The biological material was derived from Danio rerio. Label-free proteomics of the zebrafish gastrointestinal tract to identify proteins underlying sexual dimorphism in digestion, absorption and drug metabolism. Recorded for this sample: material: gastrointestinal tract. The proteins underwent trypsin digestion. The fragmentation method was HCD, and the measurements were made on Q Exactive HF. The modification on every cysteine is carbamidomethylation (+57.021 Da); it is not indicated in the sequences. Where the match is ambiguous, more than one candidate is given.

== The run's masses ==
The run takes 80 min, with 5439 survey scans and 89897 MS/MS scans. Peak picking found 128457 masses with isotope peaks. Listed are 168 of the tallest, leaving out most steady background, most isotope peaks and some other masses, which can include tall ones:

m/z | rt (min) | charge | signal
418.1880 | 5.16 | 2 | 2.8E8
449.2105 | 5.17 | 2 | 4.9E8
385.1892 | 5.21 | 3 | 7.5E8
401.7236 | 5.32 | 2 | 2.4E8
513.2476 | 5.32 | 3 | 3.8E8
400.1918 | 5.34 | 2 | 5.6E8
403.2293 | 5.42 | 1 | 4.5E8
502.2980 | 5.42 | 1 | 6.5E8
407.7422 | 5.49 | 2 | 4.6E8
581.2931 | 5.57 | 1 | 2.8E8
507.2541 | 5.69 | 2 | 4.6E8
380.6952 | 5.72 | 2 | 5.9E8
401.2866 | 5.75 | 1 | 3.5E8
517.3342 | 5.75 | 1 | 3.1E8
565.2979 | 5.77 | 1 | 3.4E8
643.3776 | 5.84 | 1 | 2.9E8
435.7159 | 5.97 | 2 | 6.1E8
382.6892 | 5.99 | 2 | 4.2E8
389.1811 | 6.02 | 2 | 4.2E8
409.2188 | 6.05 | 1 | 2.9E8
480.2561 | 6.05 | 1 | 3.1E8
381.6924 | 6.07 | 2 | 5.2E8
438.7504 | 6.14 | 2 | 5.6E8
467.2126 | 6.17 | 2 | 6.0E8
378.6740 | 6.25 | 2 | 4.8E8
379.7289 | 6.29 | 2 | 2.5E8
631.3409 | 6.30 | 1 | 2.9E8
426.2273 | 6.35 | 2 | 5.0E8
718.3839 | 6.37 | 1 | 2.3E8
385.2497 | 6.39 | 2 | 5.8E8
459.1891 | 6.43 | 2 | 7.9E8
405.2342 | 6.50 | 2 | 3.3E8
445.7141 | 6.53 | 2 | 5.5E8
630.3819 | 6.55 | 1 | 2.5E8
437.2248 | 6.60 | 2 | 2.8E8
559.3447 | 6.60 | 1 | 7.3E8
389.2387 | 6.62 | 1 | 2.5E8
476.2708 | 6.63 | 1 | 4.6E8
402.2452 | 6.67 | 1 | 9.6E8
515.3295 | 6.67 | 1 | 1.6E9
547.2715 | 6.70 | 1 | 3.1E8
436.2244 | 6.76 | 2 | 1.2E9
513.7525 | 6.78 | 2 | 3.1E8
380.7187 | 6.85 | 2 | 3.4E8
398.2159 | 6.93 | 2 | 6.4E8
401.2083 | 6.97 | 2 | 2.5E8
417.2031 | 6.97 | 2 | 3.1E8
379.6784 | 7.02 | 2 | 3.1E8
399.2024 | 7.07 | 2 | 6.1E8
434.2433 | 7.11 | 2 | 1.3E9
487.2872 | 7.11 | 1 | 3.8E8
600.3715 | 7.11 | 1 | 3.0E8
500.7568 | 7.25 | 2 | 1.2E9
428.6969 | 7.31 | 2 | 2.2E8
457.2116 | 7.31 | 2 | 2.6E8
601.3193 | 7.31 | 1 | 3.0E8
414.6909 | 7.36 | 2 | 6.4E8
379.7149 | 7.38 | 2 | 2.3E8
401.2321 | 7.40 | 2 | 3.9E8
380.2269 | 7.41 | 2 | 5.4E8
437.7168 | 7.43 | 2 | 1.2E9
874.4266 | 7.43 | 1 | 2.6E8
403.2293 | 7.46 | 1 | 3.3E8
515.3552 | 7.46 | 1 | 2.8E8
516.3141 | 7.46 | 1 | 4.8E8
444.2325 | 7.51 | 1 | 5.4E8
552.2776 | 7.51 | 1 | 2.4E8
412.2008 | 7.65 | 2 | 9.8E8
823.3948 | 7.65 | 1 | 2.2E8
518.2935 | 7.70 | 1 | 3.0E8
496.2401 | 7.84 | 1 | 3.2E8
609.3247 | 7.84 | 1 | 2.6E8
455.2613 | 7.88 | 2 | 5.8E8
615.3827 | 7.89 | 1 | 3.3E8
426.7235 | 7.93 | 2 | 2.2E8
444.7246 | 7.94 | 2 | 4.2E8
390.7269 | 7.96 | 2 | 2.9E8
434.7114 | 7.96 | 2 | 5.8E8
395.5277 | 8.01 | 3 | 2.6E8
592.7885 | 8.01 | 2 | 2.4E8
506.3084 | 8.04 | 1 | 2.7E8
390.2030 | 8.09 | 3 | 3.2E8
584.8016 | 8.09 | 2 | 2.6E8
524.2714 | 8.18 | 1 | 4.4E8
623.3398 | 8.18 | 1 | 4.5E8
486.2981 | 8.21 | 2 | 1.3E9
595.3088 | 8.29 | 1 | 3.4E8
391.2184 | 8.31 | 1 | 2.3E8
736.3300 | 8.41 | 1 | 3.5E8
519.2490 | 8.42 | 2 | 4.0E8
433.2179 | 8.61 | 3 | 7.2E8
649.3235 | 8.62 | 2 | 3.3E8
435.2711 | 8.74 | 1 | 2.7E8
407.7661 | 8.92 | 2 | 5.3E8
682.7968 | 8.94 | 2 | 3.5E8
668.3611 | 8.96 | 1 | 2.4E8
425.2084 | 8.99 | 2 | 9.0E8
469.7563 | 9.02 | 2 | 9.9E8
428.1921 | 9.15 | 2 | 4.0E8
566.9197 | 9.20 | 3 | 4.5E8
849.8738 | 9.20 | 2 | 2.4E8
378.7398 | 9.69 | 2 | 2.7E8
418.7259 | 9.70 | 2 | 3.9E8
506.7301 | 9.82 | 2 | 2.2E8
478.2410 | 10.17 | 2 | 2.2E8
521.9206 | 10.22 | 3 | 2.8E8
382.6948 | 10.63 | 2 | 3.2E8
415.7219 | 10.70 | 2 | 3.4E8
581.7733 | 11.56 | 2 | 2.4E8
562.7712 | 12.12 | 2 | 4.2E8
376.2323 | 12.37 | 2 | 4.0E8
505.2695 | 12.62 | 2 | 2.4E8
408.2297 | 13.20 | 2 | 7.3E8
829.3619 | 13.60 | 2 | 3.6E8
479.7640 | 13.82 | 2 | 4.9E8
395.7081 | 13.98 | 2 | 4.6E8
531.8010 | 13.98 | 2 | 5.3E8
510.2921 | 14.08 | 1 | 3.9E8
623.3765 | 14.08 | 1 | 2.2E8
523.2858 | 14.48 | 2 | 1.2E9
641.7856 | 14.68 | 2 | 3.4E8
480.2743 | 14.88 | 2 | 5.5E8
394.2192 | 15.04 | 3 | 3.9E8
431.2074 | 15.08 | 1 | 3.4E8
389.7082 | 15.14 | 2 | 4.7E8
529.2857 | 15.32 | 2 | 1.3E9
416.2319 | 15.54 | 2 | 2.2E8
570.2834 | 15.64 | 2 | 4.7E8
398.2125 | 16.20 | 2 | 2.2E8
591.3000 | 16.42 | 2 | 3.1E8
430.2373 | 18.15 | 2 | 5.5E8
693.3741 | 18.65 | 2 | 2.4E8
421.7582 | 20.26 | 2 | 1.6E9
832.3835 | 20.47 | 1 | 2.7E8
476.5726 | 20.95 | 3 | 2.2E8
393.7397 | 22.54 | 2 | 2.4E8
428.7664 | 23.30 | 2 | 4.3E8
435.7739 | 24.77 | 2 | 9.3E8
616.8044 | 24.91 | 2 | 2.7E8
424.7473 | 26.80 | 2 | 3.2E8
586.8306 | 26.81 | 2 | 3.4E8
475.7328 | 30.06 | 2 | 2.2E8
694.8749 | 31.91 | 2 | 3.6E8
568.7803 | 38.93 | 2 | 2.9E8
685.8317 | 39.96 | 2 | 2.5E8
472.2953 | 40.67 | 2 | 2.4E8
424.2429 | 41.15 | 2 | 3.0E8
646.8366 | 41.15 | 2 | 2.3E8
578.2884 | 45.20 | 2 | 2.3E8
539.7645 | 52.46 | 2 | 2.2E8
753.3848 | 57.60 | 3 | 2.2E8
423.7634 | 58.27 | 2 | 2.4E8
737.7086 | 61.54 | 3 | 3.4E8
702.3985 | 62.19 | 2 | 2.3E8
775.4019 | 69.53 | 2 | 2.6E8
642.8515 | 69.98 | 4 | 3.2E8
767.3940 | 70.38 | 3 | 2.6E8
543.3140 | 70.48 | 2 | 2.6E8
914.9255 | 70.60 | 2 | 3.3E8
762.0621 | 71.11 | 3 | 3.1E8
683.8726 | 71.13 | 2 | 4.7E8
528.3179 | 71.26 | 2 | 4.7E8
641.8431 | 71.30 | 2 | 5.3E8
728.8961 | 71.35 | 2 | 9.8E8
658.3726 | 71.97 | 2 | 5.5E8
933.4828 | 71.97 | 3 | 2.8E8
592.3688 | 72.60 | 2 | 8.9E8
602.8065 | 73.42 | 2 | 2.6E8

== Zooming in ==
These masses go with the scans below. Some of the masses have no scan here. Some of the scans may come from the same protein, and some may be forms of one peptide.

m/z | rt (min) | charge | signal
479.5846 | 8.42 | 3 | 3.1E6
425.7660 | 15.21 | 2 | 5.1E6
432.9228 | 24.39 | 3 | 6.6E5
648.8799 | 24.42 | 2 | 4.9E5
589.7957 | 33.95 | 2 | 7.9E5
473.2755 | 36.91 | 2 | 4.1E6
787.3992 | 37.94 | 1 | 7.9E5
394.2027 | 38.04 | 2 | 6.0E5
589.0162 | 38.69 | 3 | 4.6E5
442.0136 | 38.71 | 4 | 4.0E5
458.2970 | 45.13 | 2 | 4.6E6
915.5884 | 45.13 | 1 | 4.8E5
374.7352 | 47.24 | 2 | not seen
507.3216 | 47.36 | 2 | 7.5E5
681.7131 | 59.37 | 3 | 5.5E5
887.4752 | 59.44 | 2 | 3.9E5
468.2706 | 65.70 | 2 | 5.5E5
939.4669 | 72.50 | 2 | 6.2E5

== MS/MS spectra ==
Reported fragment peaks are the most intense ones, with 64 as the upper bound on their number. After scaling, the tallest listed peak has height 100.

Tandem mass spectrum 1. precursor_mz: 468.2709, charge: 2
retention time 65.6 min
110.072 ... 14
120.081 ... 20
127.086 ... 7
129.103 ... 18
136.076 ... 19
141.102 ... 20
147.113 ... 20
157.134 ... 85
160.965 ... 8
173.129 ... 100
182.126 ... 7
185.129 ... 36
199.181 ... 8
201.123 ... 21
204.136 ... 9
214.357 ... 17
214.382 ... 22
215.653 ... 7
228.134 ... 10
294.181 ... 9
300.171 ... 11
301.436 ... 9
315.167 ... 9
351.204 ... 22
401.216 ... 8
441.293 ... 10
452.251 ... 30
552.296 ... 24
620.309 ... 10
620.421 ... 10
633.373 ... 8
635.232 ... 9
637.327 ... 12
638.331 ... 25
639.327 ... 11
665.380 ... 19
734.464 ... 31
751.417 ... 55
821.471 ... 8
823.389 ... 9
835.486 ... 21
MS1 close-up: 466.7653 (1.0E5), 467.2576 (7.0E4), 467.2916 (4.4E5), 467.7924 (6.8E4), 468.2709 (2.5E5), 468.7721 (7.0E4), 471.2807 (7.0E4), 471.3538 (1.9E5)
Rank 1: AILWTFGK
Confidence in the match: 0.99
Fragment matches: a2 (157.13), y6 (751.42), b2 (185.13), y4 (452.25), y5 (638.33), y3 (351.20), y1 (147.11), imm(F) (120.08), y1-18 (129.10), y2 (204.14), int(LWT) (401.22)

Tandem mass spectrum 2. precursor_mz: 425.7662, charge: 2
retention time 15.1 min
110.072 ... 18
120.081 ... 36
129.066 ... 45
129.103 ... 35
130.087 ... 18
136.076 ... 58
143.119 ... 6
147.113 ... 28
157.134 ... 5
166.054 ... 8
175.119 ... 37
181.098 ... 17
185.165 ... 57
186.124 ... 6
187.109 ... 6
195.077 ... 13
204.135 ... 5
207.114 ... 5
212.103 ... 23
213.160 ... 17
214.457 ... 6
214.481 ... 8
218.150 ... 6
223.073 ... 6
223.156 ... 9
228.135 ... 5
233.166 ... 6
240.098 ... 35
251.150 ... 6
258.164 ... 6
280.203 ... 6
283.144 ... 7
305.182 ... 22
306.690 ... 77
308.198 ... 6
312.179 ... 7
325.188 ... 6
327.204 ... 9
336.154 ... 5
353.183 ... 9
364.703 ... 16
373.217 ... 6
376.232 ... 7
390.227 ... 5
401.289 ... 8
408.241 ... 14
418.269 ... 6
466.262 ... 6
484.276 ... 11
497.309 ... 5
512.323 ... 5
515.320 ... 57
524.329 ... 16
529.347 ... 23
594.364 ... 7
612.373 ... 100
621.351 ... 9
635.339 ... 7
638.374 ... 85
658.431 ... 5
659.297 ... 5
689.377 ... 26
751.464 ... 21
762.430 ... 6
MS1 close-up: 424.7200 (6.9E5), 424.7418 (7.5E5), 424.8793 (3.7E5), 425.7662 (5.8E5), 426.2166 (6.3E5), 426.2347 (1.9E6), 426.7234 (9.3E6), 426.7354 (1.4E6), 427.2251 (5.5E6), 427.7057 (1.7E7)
Rank 1: VLNVLHR
Confidence in the match: 0.90
Fragment matches: y5 (638.37), a2 (185.17), y1 (175.12), y6 (751.46), imm(H) (110.07), b2 (213.16), y4 (524.33), y3-17 (408.24), b3 (327.20), y5-17 (621.35), y6^2 (376.23), y2 (312.18)

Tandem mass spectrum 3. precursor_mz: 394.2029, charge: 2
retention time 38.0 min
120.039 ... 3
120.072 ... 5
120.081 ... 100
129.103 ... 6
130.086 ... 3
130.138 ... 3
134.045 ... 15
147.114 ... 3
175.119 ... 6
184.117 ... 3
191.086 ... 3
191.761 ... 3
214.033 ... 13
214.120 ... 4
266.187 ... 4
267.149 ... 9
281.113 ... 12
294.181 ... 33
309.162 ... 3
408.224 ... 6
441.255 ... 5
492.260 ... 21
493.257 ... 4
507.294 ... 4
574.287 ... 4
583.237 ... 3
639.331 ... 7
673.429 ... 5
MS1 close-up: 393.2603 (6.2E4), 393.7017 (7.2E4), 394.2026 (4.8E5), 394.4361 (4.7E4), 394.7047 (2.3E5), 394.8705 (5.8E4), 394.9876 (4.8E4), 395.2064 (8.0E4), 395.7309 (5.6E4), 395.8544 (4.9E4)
Rank 1: VNPPVFD
Confidence in the match: 0.90
Fragment matches: imm(F) (120.08), int(PPV) (294.18), y1 (134.05), y2 (281.11), b4 (408.22), b5 (507.29), y5 (574.29), b2 (214.12)

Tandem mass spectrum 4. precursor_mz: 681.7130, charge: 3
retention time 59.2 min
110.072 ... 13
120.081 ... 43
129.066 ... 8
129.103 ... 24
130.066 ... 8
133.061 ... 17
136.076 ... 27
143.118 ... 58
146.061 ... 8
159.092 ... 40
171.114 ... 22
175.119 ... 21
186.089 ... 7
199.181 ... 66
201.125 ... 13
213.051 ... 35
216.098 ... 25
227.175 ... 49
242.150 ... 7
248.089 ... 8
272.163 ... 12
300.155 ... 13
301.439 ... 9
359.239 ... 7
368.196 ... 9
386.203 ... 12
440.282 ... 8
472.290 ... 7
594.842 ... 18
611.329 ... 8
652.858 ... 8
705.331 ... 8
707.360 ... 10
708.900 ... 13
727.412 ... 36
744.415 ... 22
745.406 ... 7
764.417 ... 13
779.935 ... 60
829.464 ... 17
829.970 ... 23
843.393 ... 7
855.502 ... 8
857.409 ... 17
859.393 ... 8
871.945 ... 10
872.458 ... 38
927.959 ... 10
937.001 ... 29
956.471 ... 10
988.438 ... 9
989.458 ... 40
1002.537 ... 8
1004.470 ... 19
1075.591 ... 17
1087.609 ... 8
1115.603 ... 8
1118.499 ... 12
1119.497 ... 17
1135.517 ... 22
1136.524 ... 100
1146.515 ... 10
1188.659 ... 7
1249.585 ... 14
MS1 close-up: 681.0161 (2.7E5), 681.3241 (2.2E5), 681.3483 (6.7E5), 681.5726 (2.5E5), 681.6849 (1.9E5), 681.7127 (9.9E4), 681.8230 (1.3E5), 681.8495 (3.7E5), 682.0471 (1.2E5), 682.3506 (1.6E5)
Rank 1: VASQVAALDLGYKPGVDAIR
Confidence in the match: 0.99
Fragment matches: y15^2 (779.94), a2 (143.12), y7 (727.41), y18^2 (937.00), imm(Y) (136.08), y16^2+i (829.97), b2 (171.11), y14^2 (744.42), y1 (175.12), y11^2 (594.84), y16^2 (829.46), y10 (1075.59), y13^2 (708.90), int(ALD) (300.16), b4 (386.20), b4-18 (368.20), y8 (855.50), int(VAA) (242.15), y11 (1188.66), y3 (359.24)

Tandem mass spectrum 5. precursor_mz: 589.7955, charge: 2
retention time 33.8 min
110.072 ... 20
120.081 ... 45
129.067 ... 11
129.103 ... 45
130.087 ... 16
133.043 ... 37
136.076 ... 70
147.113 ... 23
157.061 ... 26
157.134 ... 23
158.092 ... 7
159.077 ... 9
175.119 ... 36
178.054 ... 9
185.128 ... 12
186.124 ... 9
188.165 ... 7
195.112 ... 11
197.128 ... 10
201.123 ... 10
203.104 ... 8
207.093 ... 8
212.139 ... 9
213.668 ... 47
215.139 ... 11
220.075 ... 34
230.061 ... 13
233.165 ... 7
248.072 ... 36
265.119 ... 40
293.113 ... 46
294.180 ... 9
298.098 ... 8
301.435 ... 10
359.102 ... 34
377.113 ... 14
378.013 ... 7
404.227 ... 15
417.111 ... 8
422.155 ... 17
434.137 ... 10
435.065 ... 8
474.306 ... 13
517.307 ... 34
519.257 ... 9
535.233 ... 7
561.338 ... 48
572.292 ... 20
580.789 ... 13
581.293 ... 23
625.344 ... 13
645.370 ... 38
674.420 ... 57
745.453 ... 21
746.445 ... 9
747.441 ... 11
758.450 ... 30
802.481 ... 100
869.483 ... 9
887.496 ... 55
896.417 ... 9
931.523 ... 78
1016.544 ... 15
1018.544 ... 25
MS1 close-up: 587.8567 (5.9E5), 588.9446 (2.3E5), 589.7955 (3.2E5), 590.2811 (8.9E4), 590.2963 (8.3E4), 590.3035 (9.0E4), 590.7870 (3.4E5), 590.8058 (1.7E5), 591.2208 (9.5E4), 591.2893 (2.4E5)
Rank 1: CSEGALSSVIR
Confidence in the match: 0.99
Fragment matches: y8 (802.48), y9 (931.52), y6 (674.42), y5 (561.34), a1 (133.04), b2 (248.07), y1 (175.12), a2 (220.08), b3-18 (359.10), y10 (1018.54), parent-17^2 (581.29), int(AL-28) (157.13), y7 (745.45), b3 (377.11), b2-18 (230.06), y4 (474.31), parent-18^2 (580.79), int(AL) (185.13), int(GA) (129.07), int(LS) (201.12), b4 (434.14), y1-17 (158.09)
Probable second peptide in the scan: YEELQITAGR/2 at m/z 590.30, with b2 (293.11), y4 (404.23), b3 (422.16), y5 (517.31), y6 (645.37), y7 (758.45), y8 (887.50), y9 (1016.54)

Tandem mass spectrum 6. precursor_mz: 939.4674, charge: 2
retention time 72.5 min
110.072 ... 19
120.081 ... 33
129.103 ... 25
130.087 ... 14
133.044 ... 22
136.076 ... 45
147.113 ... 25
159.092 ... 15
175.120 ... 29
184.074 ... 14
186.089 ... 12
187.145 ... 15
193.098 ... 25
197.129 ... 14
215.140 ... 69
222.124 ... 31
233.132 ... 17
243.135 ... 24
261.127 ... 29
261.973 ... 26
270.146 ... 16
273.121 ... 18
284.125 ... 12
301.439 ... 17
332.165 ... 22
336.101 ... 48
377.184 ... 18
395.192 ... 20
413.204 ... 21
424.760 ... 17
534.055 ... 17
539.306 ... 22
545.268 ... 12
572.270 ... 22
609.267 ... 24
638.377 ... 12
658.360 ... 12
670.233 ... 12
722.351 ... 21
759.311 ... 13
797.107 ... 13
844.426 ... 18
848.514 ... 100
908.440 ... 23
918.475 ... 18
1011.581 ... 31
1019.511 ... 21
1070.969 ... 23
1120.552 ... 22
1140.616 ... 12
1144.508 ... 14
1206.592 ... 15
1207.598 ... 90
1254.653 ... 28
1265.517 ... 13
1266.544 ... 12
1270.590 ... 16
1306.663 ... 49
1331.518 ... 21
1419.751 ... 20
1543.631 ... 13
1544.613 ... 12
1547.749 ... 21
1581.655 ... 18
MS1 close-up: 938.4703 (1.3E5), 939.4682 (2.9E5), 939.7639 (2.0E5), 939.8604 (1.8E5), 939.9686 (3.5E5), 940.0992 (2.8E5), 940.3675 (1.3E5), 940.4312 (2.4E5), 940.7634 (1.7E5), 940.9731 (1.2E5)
Rank 1: DASGQLVSTTWEDVLTR
Confidence in the match: 0.90
Fragment matches: y10 (1207.60), y11 (1306.66), y1 (175.12), b6 (572.27), y9 (1120.55), y8 (1019.51), y12 (1419.75), y7 (918.48), imm(W) (159.09)

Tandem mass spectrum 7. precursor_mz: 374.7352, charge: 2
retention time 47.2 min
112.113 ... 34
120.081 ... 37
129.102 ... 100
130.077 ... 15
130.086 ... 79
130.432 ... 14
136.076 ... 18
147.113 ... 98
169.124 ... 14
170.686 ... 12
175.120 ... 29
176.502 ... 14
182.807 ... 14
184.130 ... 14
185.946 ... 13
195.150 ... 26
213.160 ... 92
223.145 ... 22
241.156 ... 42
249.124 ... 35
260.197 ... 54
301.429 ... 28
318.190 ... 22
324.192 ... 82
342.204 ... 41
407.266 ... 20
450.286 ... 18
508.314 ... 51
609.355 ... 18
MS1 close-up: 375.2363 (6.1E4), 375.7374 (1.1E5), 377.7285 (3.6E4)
Rank 1: no confident match

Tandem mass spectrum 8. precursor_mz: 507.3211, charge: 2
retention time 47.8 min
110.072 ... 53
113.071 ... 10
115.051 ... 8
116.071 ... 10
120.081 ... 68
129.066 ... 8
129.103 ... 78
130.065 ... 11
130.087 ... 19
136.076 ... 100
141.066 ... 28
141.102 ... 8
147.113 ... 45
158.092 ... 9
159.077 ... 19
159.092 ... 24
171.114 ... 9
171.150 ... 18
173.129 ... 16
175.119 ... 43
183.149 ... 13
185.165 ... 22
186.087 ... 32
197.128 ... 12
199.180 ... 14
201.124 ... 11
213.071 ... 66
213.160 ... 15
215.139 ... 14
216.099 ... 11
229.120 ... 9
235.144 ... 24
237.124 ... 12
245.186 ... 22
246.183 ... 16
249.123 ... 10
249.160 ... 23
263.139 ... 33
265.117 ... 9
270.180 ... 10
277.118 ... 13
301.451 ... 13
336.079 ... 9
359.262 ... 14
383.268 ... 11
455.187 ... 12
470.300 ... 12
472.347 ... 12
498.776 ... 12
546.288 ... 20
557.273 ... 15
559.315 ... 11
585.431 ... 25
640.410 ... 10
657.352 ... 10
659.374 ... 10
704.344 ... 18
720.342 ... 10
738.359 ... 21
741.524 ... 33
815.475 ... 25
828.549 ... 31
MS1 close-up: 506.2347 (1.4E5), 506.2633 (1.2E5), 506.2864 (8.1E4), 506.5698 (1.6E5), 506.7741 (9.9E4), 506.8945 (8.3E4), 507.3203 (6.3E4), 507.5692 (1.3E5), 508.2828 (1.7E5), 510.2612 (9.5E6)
Rank 1: GGASGVLLIVK
Confidence in the match: 0.99
Fragment matches: y1-18 (129.10), y1 (147.11), y7 (741.52), b3 (186.09), y8 (828.55), y5 (585.43), y1-17 (130.09), y2 (246.18), y3 (359.26), y4 (472.35), y10-17^2 (470.30), a3 (158.09), b2 (115.05)

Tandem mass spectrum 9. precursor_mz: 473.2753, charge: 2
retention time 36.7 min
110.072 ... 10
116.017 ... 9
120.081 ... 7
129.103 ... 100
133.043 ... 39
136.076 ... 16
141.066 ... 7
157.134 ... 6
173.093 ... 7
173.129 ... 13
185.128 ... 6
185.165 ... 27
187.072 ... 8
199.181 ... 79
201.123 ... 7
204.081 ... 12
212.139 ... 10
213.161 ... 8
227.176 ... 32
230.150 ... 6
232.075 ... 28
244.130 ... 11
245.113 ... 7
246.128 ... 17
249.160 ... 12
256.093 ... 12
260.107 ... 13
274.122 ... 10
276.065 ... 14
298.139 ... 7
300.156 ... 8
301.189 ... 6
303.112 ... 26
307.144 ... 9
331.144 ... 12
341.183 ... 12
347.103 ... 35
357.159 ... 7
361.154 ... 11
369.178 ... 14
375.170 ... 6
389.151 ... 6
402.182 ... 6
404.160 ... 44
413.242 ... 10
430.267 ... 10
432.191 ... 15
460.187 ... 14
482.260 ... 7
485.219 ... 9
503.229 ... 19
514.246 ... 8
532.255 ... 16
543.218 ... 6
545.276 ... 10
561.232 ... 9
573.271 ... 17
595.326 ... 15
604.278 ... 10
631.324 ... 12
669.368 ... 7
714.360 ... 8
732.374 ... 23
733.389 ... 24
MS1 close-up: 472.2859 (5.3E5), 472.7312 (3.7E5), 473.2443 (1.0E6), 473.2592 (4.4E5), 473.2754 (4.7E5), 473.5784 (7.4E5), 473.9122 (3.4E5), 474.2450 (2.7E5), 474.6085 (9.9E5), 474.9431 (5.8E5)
Rank 1: LVLEAICK
Confidence in the match: 0.90
Fragment matches: y1-18 (129.10), imm(C(cam)) (133.04), a2 (185.17), y6 (733.39), y2 (307.14), b2 (213.16)

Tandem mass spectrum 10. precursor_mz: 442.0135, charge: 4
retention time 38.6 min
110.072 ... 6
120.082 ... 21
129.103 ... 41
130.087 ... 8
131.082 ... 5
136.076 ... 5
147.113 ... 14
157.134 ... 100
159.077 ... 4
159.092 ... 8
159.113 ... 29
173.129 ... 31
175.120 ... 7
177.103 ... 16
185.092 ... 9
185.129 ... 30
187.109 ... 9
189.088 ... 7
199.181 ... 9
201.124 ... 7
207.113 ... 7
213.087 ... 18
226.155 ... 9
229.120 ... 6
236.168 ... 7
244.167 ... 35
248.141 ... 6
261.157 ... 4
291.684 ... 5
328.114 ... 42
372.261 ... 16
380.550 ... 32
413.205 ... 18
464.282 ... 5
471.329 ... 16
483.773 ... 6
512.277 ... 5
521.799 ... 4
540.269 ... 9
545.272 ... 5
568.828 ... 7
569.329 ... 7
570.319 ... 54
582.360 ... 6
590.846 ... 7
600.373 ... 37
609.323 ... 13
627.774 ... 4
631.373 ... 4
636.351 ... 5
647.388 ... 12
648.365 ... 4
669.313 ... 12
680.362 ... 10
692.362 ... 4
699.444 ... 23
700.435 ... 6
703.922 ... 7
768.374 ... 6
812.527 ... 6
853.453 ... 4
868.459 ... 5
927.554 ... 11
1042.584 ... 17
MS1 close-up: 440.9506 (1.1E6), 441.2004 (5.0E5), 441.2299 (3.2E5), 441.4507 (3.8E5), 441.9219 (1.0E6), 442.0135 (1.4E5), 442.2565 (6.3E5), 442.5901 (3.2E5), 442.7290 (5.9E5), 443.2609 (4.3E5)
Rank 1: SISALIIAKGVKDAHGGK
Confidence in the match: 0.90
Fragment matches: y1-18 (129.10), a2 (173.13), y1 (147.11), y13^2 (647.39), y2-17 (187.11), y1-17 (130.09), y12^2 (590.85), b2 (201.12), y14^2 (703.92), imm(H) (110.07), y3^2 (131.08), y9 (868.46), y3 (261.16)

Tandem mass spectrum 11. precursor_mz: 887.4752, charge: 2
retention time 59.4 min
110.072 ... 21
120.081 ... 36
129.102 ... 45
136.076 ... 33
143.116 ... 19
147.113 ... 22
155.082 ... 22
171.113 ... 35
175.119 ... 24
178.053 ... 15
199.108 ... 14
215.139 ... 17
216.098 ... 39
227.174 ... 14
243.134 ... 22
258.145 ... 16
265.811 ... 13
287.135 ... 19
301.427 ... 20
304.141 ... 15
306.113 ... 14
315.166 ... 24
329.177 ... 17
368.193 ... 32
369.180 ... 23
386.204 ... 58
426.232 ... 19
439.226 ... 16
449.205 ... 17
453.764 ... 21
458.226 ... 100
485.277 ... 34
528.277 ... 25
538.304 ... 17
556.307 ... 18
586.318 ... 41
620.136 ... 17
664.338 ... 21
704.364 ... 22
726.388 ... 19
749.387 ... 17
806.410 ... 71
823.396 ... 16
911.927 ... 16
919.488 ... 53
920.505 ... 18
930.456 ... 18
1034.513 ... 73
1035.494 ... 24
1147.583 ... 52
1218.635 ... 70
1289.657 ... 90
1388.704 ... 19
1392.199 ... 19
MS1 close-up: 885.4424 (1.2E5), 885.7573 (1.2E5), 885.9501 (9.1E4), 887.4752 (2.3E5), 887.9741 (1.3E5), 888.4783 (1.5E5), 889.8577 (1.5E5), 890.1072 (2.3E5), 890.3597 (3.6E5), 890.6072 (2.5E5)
Against scan 4, this peptide measures about 269.18 Da lighter. The peaks in common include scan 4's b2 and b4. Shifted by that mass: that scan's y7 to 458.23 (y5 here), y8 to 586.32 (y6 here), y10 to 806.41 (y8 here), y11 to 919.49 (y9 here).
Rank 1: VASQVAALDLGYKPGVDA
Confidence in the match: 0.99
Fragment matches: y5 (458.23), y13 (1289.66), y10 (1034.51), y8 (806.41), y12 (1218.64), b4 (386.20), y9 (919.49), y11 (1147.58), y6 (586.32), int(SQ) (216.10), b2 (171.11), b5 (485.28), imm(Y) (136.08), b4-18 (368.19), int(SQV) (315.17), b4-17 (369.18), int(PG) (155.08), int(ASQ) (287.14), a2 (143.12), b6 (556.31), b6-18 (538.30), int(DLGY) (449.21), y7 (749.39), b3 (258.15)

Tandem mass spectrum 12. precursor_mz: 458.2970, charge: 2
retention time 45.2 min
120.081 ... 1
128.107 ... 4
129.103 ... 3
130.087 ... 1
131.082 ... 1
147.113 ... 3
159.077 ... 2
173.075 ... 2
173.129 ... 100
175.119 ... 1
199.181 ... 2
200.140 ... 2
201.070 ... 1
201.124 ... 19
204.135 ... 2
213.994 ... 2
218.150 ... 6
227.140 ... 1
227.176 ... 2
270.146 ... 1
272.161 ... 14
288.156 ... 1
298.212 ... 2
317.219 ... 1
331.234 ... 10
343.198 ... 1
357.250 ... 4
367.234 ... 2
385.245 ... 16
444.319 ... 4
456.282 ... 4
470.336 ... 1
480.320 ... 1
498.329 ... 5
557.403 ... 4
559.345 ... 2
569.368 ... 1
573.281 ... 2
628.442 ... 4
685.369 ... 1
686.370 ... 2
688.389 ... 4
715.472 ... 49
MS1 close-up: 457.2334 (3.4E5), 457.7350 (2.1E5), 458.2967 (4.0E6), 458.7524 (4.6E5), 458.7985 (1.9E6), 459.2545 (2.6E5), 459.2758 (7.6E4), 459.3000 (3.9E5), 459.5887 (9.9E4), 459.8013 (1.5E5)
Rank 1: SISALIIAK
Confidence in the match: 0.99
Fragment matches: a2 (173.13), y7 (715.47), b2 (201.12), int(ISAL) (385.25), int(ISA) (272.16), y3 (331.23), y2 (218.15), y5 (557.40), y4 (444.32), y6 (628.44), y1 (147.11), y1-18 (129.10), int(SA) (159.08), int(LI) (227.18), int(ALI) (298.21), y2-18 (200.14), int(LI-28) (199.18), y1-17 (130.09), b3 (288.16), b3-18 (270.15), int(SA-28) (131.08)

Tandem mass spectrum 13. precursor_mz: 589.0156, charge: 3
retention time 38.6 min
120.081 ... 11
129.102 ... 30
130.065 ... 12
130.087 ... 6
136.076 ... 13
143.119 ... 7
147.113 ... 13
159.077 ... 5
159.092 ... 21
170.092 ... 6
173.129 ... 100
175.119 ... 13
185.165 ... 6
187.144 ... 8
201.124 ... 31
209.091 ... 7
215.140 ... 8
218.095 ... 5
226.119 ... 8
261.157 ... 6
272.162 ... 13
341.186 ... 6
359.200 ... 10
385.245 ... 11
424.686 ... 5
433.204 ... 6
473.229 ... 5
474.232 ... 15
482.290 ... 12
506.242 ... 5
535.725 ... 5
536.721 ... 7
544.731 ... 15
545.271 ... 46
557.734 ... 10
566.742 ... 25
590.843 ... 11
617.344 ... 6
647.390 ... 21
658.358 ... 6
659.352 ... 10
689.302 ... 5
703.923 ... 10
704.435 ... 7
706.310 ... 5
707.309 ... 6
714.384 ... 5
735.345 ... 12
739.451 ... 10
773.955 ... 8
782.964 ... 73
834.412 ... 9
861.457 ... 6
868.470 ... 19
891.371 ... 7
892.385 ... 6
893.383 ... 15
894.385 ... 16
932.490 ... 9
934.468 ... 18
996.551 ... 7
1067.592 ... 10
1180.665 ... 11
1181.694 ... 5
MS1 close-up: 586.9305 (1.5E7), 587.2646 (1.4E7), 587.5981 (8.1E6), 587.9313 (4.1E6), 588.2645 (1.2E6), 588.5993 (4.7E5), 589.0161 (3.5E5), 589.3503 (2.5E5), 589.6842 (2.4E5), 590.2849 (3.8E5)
The same neutral mass as scan 10, in a different charge state and at about the same time. The peaks in common include scan 10's b2, y1, y3, y9, y12^2, y13^2 and y14^2.
Rank 1: SISALIIAKGVKDAHGGK
Confidence in the match: 0.99
Fragment matches: a2 (173.13), y16^2 (782.96), b2 (201.12), y1-18 (129.10), y13^2 (647.39), y9 (868.47), int(ISA) (272.16), y1 (147.11), y12^2 (590.84), y12 (1180.67), int(ISAL) (385.25), y15^2 (739.45), y14^2 (703.92), y11 (1067.59), y16-18^2 (773.96), y10 (996.55), y3 (261.16), b4-18 (341.19), y1-17 (130.09), int(SA) (159.08)

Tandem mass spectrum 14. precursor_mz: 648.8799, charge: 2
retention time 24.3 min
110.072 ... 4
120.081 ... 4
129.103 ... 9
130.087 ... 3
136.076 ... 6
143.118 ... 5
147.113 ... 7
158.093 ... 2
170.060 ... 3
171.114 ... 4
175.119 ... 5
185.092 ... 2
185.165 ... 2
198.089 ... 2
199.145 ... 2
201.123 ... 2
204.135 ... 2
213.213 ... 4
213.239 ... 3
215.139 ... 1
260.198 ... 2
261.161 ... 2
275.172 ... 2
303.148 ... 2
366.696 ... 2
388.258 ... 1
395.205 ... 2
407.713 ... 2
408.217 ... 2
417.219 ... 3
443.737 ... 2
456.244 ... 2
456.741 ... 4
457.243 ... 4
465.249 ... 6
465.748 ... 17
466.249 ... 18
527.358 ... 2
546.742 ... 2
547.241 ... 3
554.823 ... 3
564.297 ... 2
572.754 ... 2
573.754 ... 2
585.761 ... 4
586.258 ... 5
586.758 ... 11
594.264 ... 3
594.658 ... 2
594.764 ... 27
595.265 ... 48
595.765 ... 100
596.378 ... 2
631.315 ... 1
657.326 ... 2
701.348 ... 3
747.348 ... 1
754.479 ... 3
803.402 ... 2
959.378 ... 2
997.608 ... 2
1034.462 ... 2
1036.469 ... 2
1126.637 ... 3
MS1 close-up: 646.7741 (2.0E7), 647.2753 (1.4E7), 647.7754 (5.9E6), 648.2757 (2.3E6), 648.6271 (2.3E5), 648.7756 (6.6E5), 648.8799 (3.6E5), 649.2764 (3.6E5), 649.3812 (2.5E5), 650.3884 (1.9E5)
Rank 1: AVEDKNIGPLIK
Confidence in the match: 0.90
Fragment matches: y1-18 (129.10), y1 (147.11), a2 (143.12), b2 (171.11), y10-18^2 (554.82), y1-17 (130.09), y7 (754.48), y9 (997.61), y2 (260.20), y5 (527.36), b6 (657.33)

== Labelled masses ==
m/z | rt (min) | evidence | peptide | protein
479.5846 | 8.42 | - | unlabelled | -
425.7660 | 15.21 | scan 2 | VLNVLHR | ndufs1
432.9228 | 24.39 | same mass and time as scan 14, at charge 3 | AVEDKNIGPLIK | ndufs1
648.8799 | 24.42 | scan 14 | AVEDKNIGPLIK | ndufs1
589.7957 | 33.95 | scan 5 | CSEGALSSVIR | tkfc
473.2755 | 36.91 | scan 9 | LVLEAICK | tkfc
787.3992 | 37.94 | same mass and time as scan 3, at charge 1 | VNPPVFD | pfn1
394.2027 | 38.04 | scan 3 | VNPPVFD | pfn1
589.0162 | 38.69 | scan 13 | SISALIIAKGVKDAHGGK | pfn1
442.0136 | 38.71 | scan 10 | SISALIIAKGVKDAHGGK | pfn1
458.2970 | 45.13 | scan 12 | SISALIIAK | pfn1
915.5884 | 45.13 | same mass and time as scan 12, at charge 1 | SISALIIAK | pfn1
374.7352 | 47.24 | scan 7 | unlabelled | -
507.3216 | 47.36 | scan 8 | GGASGVLLIVK | tkfc
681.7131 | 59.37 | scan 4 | VASQVAALDLGYKPGVDAIR | ndufs1
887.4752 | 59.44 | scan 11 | VASQVAALDLGYKPGVDA | ndufs1
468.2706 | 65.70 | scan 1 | AILWTFGK | esyt1b
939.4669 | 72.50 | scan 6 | DASGQLVSTTWEDVLTR | ndufs1

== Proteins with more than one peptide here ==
- Scans 2, 4, 6, 11 and 14: 5 peptides of NADH-ubiquinone oxidoreductase 75 kDa subunit, mitochondrial (ndufs1, Q5RKM2). These scans cover residues 163-174, 313-329 and 516-542 of its 731 residues.
- Scans 3, 10, 12 and 13: 3 peptides of Profilin (pfn1, E7F0A1). These scans cover residues 107-131 of its 141 residues.
- Scans 5, 8 and 9: 3 peptides of Triokinase/FMN cyclase (tkfc, Q08CB4). These scans cover residues 100-110 and 365-383 of its 576 residues.